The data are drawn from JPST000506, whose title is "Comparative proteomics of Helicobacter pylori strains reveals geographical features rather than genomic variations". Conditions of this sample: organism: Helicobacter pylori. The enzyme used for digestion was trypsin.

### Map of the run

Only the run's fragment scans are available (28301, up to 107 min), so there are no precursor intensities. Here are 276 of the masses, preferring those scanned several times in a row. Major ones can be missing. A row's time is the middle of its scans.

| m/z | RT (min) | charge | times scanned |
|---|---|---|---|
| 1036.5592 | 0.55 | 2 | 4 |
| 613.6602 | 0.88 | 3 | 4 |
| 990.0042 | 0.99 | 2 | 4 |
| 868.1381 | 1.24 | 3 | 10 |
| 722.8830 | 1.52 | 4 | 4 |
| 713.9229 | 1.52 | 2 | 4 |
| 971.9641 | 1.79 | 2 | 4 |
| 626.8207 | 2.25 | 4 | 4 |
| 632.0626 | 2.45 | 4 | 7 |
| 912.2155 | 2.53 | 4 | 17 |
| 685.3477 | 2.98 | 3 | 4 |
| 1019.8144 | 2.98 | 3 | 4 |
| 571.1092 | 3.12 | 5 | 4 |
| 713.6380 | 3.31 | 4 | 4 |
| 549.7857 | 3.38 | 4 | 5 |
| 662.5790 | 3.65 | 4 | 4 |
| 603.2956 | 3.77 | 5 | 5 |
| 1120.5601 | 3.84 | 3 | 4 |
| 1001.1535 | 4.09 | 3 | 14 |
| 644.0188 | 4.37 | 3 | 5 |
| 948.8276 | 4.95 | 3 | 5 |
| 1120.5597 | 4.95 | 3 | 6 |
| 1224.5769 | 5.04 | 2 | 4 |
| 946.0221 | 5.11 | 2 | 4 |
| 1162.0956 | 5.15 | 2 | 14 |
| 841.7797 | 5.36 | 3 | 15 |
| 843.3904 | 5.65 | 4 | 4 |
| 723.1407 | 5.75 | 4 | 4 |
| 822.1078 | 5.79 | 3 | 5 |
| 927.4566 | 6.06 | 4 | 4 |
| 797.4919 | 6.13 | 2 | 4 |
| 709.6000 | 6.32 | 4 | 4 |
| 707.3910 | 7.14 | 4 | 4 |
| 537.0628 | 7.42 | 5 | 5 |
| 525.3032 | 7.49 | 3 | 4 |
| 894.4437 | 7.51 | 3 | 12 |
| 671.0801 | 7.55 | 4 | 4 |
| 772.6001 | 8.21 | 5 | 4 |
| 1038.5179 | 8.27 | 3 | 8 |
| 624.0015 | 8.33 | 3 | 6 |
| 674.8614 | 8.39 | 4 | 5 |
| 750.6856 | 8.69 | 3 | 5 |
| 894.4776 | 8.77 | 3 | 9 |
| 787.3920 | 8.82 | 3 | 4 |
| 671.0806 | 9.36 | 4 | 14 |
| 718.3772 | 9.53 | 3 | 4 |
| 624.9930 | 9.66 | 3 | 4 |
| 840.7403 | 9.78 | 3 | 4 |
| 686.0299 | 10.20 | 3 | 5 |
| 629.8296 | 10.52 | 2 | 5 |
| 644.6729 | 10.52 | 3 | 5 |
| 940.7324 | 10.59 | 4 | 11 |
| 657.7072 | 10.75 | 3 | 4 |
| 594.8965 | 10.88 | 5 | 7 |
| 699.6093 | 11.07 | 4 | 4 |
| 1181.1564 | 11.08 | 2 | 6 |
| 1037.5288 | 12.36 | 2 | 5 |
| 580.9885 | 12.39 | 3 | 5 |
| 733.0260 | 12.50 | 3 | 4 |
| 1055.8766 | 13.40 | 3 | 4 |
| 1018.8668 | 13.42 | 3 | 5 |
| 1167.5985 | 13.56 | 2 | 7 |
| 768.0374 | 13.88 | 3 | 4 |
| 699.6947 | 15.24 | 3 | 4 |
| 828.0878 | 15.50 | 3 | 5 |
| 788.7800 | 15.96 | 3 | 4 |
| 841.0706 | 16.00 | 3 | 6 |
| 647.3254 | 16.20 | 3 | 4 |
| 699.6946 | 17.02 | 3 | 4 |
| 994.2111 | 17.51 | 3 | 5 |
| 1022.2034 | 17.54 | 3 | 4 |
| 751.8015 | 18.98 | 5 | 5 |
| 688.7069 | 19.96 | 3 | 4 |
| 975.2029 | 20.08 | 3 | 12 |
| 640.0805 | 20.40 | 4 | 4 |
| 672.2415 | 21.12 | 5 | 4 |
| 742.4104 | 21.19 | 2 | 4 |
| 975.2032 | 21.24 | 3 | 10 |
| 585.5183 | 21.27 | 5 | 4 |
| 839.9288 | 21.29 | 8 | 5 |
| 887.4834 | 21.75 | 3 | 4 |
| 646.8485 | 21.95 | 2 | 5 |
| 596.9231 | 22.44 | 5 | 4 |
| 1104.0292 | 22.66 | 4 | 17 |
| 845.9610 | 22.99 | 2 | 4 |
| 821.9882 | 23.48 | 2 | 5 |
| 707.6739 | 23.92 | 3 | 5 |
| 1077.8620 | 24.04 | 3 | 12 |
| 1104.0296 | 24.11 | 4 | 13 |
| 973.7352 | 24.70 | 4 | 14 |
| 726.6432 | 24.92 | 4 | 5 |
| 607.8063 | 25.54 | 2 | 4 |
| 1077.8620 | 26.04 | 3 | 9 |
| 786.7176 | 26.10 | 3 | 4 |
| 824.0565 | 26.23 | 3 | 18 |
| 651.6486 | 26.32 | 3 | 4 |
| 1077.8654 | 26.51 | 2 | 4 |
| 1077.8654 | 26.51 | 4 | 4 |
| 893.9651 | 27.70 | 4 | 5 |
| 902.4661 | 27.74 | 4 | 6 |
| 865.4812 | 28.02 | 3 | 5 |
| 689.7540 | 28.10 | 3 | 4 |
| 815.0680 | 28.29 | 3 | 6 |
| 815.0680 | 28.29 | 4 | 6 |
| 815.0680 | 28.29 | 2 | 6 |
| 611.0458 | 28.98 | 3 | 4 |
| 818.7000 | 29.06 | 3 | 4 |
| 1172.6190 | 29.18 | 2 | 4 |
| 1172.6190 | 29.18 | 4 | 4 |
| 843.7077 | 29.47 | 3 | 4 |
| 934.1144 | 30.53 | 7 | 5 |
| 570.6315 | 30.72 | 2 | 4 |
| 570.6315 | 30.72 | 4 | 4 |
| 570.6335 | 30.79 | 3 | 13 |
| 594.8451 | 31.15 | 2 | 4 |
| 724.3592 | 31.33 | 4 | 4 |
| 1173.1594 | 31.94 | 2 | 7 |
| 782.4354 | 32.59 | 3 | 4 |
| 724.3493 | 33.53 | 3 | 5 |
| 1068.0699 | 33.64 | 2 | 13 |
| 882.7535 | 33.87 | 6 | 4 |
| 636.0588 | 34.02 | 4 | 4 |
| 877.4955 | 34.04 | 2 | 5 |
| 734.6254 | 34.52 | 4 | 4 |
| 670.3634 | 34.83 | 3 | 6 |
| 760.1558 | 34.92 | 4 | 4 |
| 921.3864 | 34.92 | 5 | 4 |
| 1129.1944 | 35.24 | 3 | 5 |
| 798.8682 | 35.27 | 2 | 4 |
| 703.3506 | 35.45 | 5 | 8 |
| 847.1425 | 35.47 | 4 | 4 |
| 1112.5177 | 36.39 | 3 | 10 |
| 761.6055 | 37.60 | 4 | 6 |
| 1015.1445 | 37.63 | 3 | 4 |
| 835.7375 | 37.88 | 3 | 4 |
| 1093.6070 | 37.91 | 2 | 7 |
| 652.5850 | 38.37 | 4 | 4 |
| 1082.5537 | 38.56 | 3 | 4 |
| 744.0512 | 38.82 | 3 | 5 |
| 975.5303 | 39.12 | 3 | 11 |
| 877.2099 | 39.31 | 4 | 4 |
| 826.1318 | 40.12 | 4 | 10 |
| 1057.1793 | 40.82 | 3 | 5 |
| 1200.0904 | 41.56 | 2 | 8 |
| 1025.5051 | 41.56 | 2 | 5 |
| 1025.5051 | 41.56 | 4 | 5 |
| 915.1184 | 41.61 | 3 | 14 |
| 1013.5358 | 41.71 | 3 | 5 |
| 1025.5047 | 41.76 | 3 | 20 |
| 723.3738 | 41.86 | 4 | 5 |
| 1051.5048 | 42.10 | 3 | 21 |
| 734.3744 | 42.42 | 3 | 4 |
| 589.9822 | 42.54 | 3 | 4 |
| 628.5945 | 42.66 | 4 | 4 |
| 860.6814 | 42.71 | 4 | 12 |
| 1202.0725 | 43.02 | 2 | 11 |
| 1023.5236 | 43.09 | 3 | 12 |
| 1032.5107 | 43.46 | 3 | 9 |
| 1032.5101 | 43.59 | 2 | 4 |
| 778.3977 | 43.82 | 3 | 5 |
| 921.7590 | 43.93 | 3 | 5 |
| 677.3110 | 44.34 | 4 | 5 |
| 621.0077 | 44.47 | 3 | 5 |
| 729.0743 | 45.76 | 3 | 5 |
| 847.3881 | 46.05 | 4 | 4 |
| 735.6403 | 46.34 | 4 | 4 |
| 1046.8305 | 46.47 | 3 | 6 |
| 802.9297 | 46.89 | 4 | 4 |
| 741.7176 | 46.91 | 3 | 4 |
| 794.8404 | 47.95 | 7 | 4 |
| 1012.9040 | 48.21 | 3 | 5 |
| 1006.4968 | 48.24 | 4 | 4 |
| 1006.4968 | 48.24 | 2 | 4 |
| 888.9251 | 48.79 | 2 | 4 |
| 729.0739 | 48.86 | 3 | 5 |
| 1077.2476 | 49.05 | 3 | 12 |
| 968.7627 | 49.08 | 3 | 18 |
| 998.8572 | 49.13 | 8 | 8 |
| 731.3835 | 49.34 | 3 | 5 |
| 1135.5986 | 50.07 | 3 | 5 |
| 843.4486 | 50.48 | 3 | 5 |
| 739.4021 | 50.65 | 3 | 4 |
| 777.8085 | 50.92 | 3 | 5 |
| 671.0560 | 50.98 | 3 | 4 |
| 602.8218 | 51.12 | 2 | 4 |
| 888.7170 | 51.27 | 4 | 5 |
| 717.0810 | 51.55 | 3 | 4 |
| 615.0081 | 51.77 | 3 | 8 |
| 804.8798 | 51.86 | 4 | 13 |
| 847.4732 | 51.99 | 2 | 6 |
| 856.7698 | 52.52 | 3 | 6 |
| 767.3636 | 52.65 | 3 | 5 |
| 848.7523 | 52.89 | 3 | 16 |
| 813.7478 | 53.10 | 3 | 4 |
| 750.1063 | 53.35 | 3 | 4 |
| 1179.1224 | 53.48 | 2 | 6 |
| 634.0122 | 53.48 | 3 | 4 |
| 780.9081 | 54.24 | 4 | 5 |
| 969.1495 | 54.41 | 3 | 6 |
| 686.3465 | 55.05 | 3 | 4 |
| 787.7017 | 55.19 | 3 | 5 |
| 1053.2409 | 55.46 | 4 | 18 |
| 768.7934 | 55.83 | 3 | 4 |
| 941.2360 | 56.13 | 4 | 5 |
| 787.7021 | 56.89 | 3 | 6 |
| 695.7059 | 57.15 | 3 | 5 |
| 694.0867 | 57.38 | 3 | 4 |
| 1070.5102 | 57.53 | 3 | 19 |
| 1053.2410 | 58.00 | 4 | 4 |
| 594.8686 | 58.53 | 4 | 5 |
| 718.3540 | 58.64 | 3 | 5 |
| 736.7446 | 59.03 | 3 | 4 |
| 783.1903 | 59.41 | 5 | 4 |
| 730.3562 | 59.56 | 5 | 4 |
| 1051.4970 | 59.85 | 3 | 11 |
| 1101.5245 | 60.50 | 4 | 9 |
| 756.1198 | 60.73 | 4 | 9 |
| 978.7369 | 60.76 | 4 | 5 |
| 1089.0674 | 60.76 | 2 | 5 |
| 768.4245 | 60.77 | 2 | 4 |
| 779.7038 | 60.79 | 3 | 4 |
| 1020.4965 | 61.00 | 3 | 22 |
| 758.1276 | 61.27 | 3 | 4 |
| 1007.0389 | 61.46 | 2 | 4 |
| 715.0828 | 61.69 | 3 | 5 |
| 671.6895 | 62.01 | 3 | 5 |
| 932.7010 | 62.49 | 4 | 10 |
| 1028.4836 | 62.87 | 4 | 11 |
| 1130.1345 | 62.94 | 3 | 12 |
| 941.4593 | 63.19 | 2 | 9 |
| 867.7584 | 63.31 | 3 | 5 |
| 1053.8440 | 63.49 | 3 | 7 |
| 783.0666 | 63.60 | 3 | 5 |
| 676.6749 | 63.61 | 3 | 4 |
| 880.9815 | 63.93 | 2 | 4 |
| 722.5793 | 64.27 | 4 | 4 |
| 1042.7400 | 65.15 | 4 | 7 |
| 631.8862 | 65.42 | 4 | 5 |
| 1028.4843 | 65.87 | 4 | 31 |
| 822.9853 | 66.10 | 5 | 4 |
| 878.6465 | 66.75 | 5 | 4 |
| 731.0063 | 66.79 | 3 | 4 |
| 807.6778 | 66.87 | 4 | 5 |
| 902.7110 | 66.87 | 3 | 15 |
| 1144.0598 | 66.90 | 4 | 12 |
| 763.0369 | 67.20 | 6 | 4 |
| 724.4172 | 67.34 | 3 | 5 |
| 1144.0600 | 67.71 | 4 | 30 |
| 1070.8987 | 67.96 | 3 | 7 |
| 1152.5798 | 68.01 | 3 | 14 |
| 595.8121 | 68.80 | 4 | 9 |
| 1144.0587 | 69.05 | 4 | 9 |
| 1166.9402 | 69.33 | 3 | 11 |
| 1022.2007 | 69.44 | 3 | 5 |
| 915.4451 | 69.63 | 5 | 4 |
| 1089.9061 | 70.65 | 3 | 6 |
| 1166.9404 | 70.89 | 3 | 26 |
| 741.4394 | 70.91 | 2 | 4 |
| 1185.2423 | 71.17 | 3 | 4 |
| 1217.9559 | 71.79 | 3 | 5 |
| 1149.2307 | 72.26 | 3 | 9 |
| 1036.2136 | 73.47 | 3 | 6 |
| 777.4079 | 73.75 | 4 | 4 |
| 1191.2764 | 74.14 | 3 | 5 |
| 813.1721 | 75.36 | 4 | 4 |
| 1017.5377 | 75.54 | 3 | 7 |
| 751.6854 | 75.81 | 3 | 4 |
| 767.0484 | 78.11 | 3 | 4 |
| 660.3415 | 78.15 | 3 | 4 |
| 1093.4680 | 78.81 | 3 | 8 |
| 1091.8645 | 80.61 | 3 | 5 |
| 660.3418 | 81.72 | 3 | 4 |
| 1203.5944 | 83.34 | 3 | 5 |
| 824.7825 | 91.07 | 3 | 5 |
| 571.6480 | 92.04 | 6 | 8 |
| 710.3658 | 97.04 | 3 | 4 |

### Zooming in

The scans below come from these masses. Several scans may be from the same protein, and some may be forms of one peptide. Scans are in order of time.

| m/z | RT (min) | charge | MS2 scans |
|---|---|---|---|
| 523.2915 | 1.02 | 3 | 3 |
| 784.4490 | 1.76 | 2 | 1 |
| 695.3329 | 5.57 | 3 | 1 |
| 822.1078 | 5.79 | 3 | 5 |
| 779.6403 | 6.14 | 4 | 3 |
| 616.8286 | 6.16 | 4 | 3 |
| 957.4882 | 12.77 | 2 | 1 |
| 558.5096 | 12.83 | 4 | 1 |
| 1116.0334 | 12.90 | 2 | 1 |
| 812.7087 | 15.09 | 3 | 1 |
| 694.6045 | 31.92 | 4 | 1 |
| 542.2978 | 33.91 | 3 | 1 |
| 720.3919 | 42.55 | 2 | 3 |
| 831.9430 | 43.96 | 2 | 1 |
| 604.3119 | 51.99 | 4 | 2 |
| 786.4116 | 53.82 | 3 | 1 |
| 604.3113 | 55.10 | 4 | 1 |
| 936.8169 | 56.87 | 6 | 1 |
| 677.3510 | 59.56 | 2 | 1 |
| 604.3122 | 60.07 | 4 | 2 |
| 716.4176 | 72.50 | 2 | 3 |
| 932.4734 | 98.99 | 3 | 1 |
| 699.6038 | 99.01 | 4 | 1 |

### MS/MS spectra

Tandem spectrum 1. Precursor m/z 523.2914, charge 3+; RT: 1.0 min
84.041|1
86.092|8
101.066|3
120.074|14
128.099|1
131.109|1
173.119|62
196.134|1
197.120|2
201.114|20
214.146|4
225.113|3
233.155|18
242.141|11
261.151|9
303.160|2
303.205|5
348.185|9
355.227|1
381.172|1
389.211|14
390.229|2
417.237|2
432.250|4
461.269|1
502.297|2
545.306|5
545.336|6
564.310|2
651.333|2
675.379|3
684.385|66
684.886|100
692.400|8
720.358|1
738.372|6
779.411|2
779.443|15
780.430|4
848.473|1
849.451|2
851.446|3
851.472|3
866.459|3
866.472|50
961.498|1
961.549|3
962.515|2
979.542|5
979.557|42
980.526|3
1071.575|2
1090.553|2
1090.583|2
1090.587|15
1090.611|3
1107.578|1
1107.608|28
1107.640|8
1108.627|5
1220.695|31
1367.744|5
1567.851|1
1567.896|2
Identified fragments: 348.185 b3, 390.229 y6 2+, 432.250 y3, 461.269 b4, 502.297 internal-LFLQ, 545.306 y9-H2O 2+, 545.336 y4, 675.379 y5-NH3, 684.385 y11 2+, 684.886 y11 2+ 13C, 692.400 y5, 779.443 y6, 848.473 y7-H2O, 849.451 y7-NH3, 866.472 y7, 961.549 y8-H2O, 962.515 y8-NH3, 979.557 y8, 1090.587 y9-NH3, 1107.608 y9, 1220.695 y10, 1367.744 y11
Match: SLFLQLSSFLERK
Match confidence: 0.99

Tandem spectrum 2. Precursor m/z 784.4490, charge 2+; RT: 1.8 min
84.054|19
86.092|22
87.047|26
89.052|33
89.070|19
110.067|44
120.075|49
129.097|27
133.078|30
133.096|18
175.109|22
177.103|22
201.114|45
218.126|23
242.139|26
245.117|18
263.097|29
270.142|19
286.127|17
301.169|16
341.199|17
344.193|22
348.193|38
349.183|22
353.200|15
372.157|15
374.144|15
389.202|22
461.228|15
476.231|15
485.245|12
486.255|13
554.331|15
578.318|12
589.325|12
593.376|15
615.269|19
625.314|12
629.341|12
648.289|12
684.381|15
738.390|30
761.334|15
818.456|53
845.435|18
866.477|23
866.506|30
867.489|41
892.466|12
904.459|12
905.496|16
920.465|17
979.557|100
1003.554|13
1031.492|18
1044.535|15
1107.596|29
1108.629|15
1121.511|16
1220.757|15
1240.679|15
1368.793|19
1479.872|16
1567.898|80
Same neutral mass as scan 1, in a different charge state. The peaks in common include that scan's b3, y7, y8, y9 and y11 2+.
Identified fragments: 348.193 b3, 589.325 b5, 684.381 y11 2+, 866.477 y7, 979.557 y8, 1107.596 y9
Match: SLFLQLSSFLERK
Match confidence: 0.90

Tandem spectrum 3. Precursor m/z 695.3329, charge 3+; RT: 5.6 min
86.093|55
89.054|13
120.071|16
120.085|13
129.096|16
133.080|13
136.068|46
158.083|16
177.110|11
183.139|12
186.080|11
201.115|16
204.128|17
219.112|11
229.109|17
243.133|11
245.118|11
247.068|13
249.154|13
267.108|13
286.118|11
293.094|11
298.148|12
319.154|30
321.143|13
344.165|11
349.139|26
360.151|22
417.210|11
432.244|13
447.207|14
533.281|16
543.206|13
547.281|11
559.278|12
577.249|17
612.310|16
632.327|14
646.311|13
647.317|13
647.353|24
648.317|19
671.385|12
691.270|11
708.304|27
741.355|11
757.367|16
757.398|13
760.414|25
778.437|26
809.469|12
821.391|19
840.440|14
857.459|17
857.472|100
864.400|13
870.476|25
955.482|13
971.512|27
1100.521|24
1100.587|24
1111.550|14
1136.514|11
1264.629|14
Identified fragments: 432.244 y4, 632.327 y11 2+, 691.270 b6-NH3, 708.304 b6, 760.414 y7, 821.391 b7, 840.440 y8-NH3, 857.472 y8, 971.512 y9
Match: NAYLDMLYENPLNTIDGK
Match confidence: 0.65
Close rivals: NAYLDMLYENPLNTLDGK (0.20)
The sequence fits with Ile and with Leu.

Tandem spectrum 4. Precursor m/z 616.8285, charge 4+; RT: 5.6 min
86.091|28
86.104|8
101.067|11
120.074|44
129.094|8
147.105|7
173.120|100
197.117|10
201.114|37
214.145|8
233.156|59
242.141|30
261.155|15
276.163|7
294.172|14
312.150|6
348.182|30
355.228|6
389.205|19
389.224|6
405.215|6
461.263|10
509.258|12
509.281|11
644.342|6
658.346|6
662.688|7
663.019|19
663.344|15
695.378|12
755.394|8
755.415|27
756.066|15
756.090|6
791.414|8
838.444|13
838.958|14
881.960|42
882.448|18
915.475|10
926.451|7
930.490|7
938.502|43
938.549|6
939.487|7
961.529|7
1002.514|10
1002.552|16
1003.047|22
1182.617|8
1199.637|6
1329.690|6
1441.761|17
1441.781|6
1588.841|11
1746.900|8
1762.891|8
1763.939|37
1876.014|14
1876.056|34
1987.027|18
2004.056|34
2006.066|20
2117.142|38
Compared with scan 1, the neutral mass is about 896.43 Da heavier. Shifted by that mass, divided by the ion's charge: that scan's y4 to 1441.781 (y12 here), y5 to 1588.841 (y13 here), y6 2+ to 838.444 (y14 2+ here), y7 to 1762.891 (y15 here), y8 to 1876.014 (y16 here).
Identified fragments: 405.215 y3-NH3, 509.281 y4, 695.378 y6, 755.415 y19 3+, 838.444 y14 2+, 881.960 y15 2+, 915.475 y8, 938.502 y16 2+, 1002.514 y17 2+, 1182.617 y10-NH3, 1199.637 y10, 1441.781 y12, 1588.841 y13, 1762.891 y15, 1876.014 y16, 1987.027 y17-NH3, 2004.056 y17, 2117.142 y18
Match: SLFLQLSSFLERKGYSVSQFK
Match confidence: 0.99

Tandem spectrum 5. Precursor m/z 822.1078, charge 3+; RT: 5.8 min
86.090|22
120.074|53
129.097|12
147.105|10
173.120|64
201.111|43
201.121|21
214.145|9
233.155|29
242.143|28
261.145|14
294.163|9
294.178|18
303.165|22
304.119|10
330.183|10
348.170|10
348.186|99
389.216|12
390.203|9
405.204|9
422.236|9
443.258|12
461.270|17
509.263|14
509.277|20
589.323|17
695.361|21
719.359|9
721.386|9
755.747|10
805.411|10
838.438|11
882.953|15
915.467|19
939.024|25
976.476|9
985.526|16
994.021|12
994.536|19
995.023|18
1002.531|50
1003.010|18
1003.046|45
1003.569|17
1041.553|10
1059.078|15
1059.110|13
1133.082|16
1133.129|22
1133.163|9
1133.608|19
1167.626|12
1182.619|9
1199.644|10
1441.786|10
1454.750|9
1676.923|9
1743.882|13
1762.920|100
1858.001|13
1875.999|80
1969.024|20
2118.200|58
The same neutral mass as scan 4, in a different charge state and at about the same time. Shared peaks include that scan's y6, y8, y10, y12, y14 2+, y15, y16 and y17 2+.
Identified fragments: 201.121 b2, 294.178 y2, 330.183 b3-H2O, 348.186 b3, 389.216 internal-FLQ, 405.204 y3-NH3, 422.236 y3, 443.258 b4-H2O, 461.270 b4, 509.277 y4, 589.323 b5, 695.361 y6, 721.386 y12 2+, 838.438 y14 2+, 915.467 y8, 994.021 y17-NH3 2+, 1002.531 y17 2+, 1059.078 y18 2+, 1182.619 y10-NH3, 1199.644 y10, 1441.786 y12, 1762.920 y15, 1858.001 y16-H2O, 1875.999 y16
Match: SLFLQLSSFLERKGYSVSQFK
Match confidence: 0.99

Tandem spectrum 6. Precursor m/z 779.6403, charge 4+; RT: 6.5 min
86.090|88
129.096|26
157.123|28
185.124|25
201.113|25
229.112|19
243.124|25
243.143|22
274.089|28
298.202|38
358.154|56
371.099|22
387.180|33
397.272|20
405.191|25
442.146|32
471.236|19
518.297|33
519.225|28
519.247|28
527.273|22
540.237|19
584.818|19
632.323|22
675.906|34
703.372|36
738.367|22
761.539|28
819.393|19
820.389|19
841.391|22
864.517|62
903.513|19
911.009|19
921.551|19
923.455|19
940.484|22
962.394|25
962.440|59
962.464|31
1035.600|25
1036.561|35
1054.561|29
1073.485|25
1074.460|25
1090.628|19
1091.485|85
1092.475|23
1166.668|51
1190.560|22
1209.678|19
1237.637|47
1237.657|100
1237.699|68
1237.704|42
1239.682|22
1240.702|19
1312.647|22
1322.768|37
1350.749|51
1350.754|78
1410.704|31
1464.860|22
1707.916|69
Identified fragments: 387.180 y3-H2O, 405.191 y3, 519.247 y4, 632.323 y5, 703.372 y6, 921.551 b9-CH4SO, 923.455 y16 2+
Match: ALLVLRM(+15.99)DGDVAILEDIVEESDALNEEK
Match confidence: 0.60
Close rivals: none of these (0.40)

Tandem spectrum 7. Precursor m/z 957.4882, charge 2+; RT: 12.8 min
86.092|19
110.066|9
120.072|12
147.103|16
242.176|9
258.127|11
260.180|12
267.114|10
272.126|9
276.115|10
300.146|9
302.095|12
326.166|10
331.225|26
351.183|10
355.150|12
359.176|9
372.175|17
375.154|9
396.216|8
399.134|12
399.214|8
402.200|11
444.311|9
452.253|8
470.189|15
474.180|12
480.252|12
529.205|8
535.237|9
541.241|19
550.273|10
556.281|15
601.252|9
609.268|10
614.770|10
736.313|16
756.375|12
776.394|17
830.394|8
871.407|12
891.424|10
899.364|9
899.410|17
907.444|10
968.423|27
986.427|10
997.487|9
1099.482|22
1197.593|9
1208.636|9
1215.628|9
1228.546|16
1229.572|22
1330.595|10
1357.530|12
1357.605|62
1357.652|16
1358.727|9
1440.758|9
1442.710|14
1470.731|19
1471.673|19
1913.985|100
Identified fragments: 331.225 y3, 444.311 y4, 541.241 b9-H2O 2+, 614.770 b10 2+, 736.313 b6, 968.423 b8-H2O, 986.427 b8, 1099.482 b9, 1228.546 b10, 1357.605 b11
Match: DRSDYVYSIEELIALK
Match confidence: 0.90

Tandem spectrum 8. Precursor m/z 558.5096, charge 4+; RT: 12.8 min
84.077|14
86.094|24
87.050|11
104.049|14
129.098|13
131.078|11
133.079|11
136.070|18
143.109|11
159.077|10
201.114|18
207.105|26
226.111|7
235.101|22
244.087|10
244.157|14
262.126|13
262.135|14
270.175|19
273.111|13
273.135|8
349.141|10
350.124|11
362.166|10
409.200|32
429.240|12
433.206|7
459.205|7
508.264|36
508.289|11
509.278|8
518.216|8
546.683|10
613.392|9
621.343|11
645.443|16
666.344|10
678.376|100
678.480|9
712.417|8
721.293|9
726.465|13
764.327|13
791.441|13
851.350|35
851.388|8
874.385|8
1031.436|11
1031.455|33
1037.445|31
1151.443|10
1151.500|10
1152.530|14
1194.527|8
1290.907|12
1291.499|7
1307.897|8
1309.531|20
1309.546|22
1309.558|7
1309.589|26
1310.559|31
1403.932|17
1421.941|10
Identified fragments: 86.094 imm L/I, 159.077 b2, 262.135 y2, 409.200 y3, 459.205 b4, 678.376 y6, 1031.455 b9, 1194.527 b10, 1309.546 b11, 1310.559 b11 13C
Match: SANWSEREAYDMLGIVFDK
Match confidence: 0.90

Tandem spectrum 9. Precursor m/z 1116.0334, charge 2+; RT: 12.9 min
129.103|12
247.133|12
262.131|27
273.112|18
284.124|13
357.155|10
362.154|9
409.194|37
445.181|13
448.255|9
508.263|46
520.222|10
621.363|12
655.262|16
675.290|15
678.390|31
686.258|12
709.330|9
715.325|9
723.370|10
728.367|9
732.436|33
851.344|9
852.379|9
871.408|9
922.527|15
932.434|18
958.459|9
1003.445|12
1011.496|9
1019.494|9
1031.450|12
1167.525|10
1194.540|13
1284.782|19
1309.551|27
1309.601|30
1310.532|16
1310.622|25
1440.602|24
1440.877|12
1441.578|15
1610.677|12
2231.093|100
Same neutral mass as scan 8, in a different charge state and at about the same time. Shared peaks include scan 8's b9, b10, b11 and y6.
Identified fragments: 129.103 y1-H2O, 621.363 y5, 678.390 y6, 922.527 y8, 1031.450 b9, 1194.540 b10, 1309.551 b11, 1440.602 b12, 1610.677 b14
Match: SANWSEREAYDMLGIVFDK
Match confidence: 0.90

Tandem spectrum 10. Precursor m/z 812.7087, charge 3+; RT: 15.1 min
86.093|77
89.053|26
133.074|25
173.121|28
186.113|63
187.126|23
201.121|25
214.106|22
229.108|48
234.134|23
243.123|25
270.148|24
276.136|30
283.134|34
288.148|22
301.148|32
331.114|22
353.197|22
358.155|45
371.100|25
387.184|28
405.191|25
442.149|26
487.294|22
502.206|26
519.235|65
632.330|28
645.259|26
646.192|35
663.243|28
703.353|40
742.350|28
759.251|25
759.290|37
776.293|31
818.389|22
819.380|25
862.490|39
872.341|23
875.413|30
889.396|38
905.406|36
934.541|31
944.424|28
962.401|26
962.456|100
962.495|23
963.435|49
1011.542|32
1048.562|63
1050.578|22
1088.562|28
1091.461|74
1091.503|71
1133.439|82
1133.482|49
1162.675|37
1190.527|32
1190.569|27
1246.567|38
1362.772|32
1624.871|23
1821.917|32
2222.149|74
Identified fragments: 86.093 imm L/I, 387.184 y3-H2O, 405.191 y3, 502.206 y4-NH3, 519.235 y4, 632.330 y5, 703.353 y6, 818.389 y7, 905.406 y8, 944.424 b9
Match: MDGDVAILEDIVEESDALNEEK picked at isotope +2
Match confidence: 0.90

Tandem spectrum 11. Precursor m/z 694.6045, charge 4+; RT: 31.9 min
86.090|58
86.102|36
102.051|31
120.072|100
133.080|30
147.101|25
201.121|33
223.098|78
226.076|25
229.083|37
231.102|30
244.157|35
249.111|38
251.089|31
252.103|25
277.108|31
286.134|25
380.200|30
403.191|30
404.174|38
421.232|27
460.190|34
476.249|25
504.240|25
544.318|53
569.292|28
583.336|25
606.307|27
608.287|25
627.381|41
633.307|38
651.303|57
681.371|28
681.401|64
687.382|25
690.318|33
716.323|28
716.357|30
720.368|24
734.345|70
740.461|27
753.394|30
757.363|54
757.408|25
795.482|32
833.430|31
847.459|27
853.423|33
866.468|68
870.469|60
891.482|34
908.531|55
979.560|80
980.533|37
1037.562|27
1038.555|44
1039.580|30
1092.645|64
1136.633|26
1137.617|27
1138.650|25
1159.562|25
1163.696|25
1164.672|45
Identified fragments: 403.191 internal-PTGF, 476.249 a5, 504.240 b5, 544.318 y4, 633.307 b6-H2O, 651.303 b6, 681.371 y5, 687.382 y12-NH3 2+, 734.345 b7-H2O, 866.468 y7, 979.560 y8, 1092.645 y9
Match: TPTGFFTLEFENNLALLNAHHFLK picked at isotope +1
Match confidence: 0.65
Close rivals: none of these (0.35)

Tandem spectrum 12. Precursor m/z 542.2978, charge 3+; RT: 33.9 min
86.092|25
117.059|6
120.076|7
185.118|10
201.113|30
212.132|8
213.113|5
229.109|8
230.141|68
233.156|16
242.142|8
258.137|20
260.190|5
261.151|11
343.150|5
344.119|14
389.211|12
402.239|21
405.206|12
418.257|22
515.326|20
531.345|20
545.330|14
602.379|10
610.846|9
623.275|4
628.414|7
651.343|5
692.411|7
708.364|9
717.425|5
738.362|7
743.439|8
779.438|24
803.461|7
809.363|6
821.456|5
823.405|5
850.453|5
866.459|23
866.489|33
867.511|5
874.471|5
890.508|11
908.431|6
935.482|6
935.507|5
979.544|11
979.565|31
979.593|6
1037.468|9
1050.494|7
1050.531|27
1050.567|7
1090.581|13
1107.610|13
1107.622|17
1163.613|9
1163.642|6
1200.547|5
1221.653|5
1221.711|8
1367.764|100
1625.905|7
Against scan 2, this peptide measures about 56.99 Da heavier. The peaks in common include that scan's y7, y8 and y9.
Identified fragments: 405.206 b3, 610.846 y10 2+, 692.411 y5, 779.438 y6, 866.459 y7, 979.565 y8, 1090.581 y9-NH3, 1107.610 y9, 1367.764 y11
Match: (+57.02)-SLFLQLSSFLERK
Match confidence: 0.70
Close rivals: none of these (0.30)

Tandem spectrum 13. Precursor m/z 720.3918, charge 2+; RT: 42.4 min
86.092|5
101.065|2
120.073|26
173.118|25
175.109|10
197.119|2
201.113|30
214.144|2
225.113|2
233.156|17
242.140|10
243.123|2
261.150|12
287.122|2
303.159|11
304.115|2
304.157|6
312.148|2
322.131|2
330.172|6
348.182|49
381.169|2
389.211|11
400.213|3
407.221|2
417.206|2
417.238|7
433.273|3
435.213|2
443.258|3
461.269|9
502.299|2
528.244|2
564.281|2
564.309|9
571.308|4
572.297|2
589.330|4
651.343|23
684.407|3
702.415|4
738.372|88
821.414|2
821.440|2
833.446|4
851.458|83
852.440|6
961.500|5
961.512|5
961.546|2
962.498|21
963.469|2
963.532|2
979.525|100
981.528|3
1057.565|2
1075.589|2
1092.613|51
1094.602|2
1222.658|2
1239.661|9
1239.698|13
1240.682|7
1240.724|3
Compared with scan 1, the neutral mass is about 128.08 Da lighter. The peaks in common include scan 1's b3 and b4. Shifted by that mass: scan 1's y5 to 564.309 (y4 here), y7 to 738.372 (y6 here), y8 to 851.458 (y7 here), y9 to 979.525 (y8 here), y10 to 1092.613 (y9 here).
Identified fragments: 304.157 y2, 330.172 b3-H2O, 348.182 b3, 400.213 y3-NH3, 417.238 y3, 443.258 b4-H2O, 461.269 b4, 502.299 internal-LFLQ, 564.309 y4, 572.297 b5-NH3, 589.330 b5, 651.343 y5, 684.407 b6-H2O, 702.415 b6, 738.372 y6, 833.446 y7-H2O, 851.458 y7, 961.512 y8-H2O, 962.498 y8-NH3, 979.525 y8, 1075.589 y9-NH3, 1092.613 y9, 1222.658 y10-NH3, 1239.661 y10
Match: SLFLQLSSFLER
Match confidence: 0.99

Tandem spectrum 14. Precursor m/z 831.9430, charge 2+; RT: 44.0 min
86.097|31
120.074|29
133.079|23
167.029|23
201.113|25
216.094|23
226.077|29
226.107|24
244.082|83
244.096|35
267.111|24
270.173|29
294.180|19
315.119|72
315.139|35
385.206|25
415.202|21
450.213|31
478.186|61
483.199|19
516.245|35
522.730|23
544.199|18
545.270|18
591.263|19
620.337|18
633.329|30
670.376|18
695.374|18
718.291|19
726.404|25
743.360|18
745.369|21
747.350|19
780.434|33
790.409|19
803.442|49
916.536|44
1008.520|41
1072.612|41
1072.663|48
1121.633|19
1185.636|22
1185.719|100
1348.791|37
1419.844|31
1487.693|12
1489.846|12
Identified fragments: 86.097 imm L/I, 216.094 a2, 244.096 b2, 478.186 b4, 803.442 y7, 916.536 y8, 1072.612 y10, 1185.719 y11, 1348.791 y12
Match: NEAYIGVLIDDLVTK
Match confidence: 0.90

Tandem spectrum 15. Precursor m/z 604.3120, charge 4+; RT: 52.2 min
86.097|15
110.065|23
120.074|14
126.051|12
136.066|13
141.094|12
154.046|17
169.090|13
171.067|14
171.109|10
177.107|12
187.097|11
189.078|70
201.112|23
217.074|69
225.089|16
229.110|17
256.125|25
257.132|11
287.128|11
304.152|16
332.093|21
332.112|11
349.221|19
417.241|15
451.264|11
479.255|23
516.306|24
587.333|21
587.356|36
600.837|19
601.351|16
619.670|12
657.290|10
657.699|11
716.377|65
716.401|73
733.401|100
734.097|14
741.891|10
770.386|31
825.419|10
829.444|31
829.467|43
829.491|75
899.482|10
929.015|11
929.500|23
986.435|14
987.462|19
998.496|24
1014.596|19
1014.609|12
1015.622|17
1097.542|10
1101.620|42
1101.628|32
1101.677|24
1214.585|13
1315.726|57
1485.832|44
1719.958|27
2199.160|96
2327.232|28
Identified fragments: 86.097 imm L/I, 332.112 b3, 417.241 y3, 451.264 internal-IIHS, 516.306 y4, 587.356 y5, 619.670 y16 3+, 716.401 y6, 733.401 y19 3+, 829.467 y7, 929.015 y16 2+, 1014.596 y8, 1101.628 y9, 1214.585 b11, 1315.726 y11, 1485.832 y13, 1719.958 y15, 2327.232 y20
Match: SEDIIHSFGIDVSK(+57.02)IEAVIER
Match confidence: 0.90

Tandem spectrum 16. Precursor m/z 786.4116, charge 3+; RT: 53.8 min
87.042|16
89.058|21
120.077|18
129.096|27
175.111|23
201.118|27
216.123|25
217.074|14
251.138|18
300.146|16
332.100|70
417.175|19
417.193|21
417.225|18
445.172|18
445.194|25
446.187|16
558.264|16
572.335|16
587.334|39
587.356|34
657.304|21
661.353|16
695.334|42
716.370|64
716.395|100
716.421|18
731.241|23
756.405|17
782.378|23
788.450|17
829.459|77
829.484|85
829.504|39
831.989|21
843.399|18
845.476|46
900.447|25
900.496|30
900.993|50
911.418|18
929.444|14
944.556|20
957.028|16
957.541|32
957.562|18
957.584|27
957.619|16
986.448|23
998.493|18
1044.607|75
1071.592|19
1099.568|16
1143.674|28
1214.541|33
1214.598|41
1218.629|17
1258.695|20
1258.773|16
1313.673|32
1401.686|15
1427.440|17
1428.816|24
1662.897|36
Compared with scan 15, the neutral mass is about 57.01 Da lighter. Recurring here: that scan's y5, y6 and y7. Moved by the same mass, divided by the ion's charge: that scan's y9 to 1044.607, y11 to 1258.695, y13 to 1428.816, y16 2+ to 900.496.
Identified fragments: 445.194 b4, 572.335 y10 2+, 587.356 y5, 695.334 b6, 716.395 y6, 782.378 b7, 788.450 y14 2+, 829.484 y7, 900.496 y16 2+, 900.993 y16 2+ 13C, 911.418 b8-H2O, 929.444 b8, 957.028 y17 2+, 957.562 y8, 986.448 b9, 1044.607 y9, 1143.674 y10, 1258.695 y11, 1428.816 y13, 1662.897 y15
Match: SEDIIHSFGIDVSKIEAVIER
Match confidence: 0.99

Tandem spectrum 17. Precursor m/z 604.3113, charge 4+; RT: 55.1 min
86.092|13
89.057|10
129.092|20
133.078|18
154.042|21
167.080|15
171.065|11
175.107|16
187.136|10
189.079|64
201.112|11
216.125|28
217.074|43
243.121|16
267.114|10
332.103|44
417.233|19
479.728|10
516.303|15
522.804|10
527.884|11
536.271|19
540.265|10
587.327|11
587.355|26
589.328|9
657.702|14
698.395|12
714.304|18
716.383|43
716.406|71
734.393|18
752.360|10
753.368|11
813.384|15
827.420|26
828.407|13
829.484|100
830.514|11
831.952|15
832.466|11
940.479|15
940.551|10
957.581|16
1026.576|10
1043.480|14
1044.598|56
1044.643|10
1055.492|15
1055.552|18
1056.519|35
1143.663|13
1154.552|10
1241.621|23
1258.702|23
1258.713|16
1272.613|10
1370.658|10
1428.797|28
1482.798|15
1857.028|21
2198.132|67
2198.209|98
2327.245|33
The same precursor as scan 15, but 3 min later. A modification may sit on another residue here, which would move the fragments between the two sites. Recurring here: that scan's b3, y5, y7 and y20.
Identified fragments: 332.103 b3, 522.804 y9 2+, 540.265 b5-H2O, 587.355 y5, 698.395 y6-H2O, 716.383 y6, 752.360 b6, 829.484 y7, 831.952 y15 2+, 940.551 y8-NH3, 957.581 y8, 1026.576 y9-H2O, 1043.480 b9, 1044.598 y9, 1143.663 y10, 1258.702 y11, 1370.658 b12, 1428.797 y13, 2198.209 y19, 2327.245 y20
Match: SEDIIH(+57.02)SFGIDVSKIEAVIER
Match confidence: 0.75
Close rivals: none of these (0.25)

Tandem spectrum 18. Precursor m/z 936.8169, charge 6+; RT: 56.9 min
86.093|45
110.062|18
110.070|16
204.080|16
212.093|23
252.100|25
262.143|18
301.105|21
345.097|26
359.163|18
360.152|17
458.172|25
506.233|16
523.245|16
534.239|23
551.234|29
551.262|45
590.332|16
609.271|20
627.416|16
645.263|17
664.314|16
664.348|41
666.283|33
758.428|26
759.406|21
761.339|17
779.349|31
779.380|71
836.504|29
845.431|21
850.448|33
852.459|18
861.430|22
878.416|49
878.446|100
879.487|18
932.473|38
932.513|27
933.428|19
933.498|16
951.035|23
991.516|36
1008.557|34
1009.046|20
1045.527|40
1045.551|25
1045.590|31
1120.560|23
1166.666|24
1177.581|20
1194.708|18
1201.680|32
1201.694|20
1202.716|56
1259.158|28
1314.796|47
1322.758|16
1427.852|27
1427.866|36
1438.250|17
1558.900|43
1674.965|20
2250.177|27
Identified fragments: nothing assigned
Match: no peptide assigned

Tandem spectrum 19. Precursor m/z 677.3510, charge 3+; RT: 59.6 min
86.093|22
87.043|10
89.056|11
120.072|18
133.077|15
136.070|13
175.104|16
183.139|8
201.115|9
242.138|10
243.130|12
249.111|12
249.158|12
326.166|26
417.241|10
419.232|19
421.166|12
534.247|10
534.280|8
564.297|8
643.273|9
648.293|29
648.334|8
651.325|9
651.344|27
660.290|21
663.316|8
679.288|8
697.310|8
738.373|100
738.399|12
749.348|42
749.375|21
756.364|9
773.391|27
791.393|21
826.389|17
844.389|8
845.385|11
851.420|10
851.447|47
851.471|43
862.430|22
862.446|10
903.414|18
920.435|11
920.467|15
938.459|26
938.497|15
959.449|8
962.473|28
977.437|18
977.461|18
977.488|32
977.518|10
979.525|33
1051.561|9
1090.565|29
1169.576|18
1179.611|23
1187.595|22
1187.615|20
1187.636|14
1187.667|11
Identified fragments: 417.241 y3, 651.344 y5, 660.290 b5-H2O, 738.373 y6, 773.391 b6-H2O, 791.393 b6, 851.471 y7, 920.435 b7-H2O, 938.459 b7, 979.525 y8, 1051.561 b8, 1179.611 b9
Match: (+57.02)-EFEKSLFLQLSSFLER
Match confidence: 0.15
Close rivals: EFEK(+57.02)SLFLQLSSFLER (0.10); none of these (0.75)
Same sequence; the site is what is uncertain.

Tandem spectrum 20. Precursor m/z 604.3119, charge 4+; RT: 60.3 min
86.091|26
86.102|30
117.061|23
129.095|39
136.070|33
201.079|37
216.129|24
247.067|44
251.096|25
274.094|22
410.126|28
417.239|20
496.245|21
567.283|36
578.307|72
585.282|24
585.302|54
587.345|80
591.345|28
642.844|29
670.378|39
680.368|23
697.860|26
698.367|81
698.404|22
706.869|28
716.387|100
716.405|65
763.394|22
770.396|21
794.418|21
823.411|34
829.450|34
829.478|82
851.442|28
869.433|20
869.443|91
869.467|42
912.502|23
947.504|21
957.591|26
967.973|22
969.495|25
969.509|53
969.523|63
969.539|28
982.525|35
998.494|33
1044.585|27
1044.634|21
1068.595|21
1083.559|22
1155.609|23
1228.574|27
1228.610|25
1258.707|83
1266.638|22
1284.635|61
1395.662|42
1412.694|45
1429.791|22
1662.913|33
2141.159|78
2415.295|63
Identified fragments: 417.239 y3, 587.345 y5, 716.387 y6, 829.478 y7, 957.591 y8, 1044.585 y9, 1258.707 y11, 1662.913 y15, 2141.159 y19
Match: (+57.02)-SEDIIHSFGIDVSKIEAVIER
Match confidence: 0.15
Close rivals: SEDIIH(+57.02)SFGIDVSKIEAVIER (0.15); none of these (0.70)
Same sequence; the site is what is uncertain.

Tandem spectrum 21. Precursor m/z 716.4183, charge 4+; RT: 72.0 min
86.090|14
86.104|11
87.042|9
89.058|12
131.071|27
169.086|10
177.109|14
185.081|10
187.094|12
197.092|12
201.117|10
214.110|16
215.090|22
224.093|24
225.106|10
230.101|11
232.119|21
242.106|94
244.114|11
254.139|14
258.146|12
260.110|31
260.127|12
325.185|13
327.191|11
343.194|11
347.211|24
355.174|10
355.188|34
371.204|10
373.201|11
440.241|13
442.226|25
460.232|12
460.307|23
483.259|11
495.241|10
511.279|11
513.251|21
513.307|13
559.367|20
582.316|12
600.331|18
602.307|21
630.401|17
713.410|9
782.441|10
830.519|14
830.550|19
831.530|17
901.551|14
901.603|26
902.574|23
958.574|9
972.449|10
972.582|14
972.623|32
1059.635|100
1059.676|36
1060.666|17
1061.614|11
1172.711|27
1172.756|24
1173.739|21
Identified fragments: nothing assigned
Match: unidentified

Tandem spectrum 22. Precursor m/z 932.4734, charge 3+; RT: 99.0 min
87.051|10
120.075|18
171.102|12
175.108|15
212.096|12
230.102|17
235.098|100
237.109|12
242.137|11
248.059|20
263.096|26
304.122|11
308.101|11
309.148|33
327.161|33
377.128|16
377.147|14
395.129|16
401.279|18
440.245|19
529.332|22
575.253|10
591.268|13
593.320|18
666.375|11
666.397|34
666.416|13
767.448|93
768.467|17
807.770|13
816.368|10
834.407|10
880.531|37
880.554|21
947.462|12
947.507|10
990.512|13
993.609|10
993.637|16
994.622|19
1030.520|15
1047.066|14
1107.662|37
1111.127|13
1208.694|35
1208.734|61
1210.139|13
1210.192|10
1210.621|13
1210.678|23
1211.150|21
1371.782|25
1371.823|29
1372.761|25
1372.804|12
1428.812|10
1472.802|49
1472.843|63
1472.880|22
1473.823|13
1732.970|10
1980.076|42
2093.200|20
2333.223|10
Identified fragments: 377.147 b3, 575.253 b5, 666.397 y5, 767.448 y6, 880.531 y7, 990.512 y16 2+, 993.609 y8, 1047.066 y17 2+, 1107.662 y9, 1208.694 y10, 1210.139 y20 2+, 1371.782 y11, 1472.802 y12, 1732.970 y14, 1980.076 y16
Match: DFNPTQLSC(+57.02)FITYTNLITHQIIR
Match confidence: 0.99

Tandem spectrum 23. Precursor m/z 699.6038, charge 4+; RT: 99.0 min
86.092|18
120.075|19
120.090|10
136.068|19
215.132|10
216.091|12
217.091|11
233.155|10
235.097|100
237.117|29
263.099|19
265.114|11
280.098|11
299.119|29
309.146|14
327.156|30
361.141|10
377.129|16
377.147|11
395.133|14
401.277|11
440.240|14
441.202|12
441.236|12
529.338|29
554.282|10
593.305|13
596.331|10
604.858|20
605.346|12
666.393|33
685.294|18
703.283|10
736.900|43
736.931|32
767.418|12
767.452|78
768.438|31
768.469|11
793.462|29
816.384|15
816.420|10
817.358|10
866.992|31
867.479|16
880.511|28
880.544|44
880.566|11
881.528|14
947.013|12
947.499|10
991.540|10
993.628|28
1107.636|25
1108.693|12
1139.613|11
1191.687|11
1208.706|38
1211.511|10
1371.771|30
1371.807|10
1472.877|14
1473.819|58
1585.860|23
Same neutral mass as scan 22, in a different charge state and at about the same time. Recurring here: scan 22's b3, y5, y6, y7, y8, y10 and y11.
Identified fragments: 263.099 b2, 377.147 b3, 529.338 y4, 604.858 y10 2+, 666.393 y5, 685.294 b6-H2O, 736.900 y12 2+, 767.452 y6, 793.462 y13 2+, 816.384 b7, 866.992 y14 2+, 880.544 y7, 947.013 y15 2+, 993.628 y8, 1191.687 y10-NH3, 1208.706 y10, 1371.771 y11
Match: DFNPTQLSC(+57.02)FITYTNLITHQIIR
Match confidence: 0.99

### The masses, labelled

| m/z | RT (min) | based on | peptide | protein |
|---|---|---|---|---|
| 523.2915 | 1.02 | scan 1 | SLFLQLSSFLERK | Neuraminyllactose-binding hemagglutinin (A0A496H7R6) |
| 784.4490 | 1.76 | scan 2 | SLFLQLSSFLERK | Neuraminyllactose-binding hemagglutinin (A0A496H7R6) |
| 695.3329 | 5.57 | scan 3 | NAYLDMLYENPLNTIDGK (I or L uncertain) | fucTa |
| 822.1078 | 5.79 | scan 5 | SLFLQLSSFLERKGYSVSQFK | Neuraminyllactose-binding hemagglutinin (A0A496H7R6) |
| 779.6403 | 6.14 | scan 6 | ALLVLRM(+15.99)DGDVAILEDIVEESDALNEEK (uncertain) | Neuraminyllactose-binding hemagglutinin (A0A496H7R6), if the peptide is right |
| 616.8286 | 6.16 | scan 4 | SLFLQLSSFLERKGYSVSQFK | Neuraminyllactose-binding hemagglutinin (A0A496H7R6) |
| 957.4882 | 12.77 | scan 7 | DRSDYVYSIEELIALK | Phosphatidylglycerol lysyltransferase C-terminal domain-containing protein (A0A1A9HBE7) |
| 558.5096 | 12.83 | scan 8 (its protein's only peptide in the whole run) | SANWSEREAYDMLGIVFDK | NADH-quinone oxidoreductase (A0A3N5CQW8) (rests on one peptide) |
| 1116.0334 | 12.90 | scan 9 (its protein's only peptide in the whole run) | SANWSEREAYDMLGIVFDK | NADH-quinone oxidoreductase (A0A3N5CQW8) (rests on one peptide) |
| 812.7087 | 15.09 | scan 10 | MDGDVAILEDIVEESDALNEEK picked at isotope +2 | Neuraminyllactose-binding hemagglutinin (A0A496H7R6) |
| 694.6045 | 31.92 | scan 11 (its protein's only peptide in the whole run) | TPTGFFTLEFENNLALLNAHHFLK picked at isotope +1 (uncertain) | Pyridoxal phosphate-dependent aminotransferase family protein (A0ABD7CBT9), if the peptide is right (rests on one peptide) |
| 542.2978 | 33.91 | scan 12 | (+57.02)-SLFLQLSSFLERK (uncertain) | Neuraminyllactose-binding hemagglutinin (A0A496H7R6), if the peptide is right |
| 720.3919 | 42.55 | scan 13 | SLFLQLSSFLER | Neuraminyllactose-binding hemagglutinin (A0A496H7R6) |
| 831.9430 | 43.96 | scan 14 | NEAYIGVLIDDLVTK | mnmG |
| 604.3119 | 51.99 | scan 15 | SEDIIHSFGIDVSK(+57.02)IEAVIER | a variant or close relative of Neuraminyllactose-binding hemagglutinin (A0A496H7R6) |
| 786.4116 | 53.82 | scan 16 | SEDIIHSFGIDVSKIEAVIER | a variant or close relative of Neuraminyllactose-binding hemagglutinin (A0A496H7R6) |
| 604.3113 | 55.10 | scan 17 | SEDIIH(+57.02)SFGIDVSKIEAVIER (uncertain) | a variant or close relative of Neuraminyllactose-binding hemagglutinin (A0A496H7R6), if the peptide is right |
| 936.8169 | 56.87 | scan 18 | unknown | - |
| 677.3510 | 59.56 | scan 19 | (+57.02)-EFEKSLFLQLSSFLER (only a guess) | Neuraminyllactose-binding hemagglutinin (A0A496H7R6), if the peptide is right |
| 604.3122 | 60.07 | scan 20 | (+57.02)-SEDIIHSFGIDVSKIEAVIER (only a guess) | a variant or close relative of Neuraminyllactose-binding hemagglutinin (A0A496H7R6), if the peptide is right |
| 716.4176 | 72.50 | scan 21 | unknown | - |
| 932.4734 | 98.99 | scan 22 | DFNPTQLSC(+57.02)FITYTNLITHQIIR | a variant or close relative of mnmG |
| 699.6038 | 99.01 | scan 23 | DFNPTQLSC(+57.02)FITYTNLITHQIIR | a variant or close relative of mnmG |

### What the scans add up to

- Scans 1, 2, 4, 5, 10, 13, 15 and 16: 5 peptides of Neuraminyllactose-binding hemagglutinin (DD751_03005, A0A496H7R6) or of its close relatives. Scans 6, 12, 17, 19 and 20 may belong here too.
- Scans 14, 22 and 23: 2 peptides of tRNA uridine 5-carboxymethylaminomethyl modification enzyme MnmG (mnmG, A0A7K1NYV0) or of its close relatives.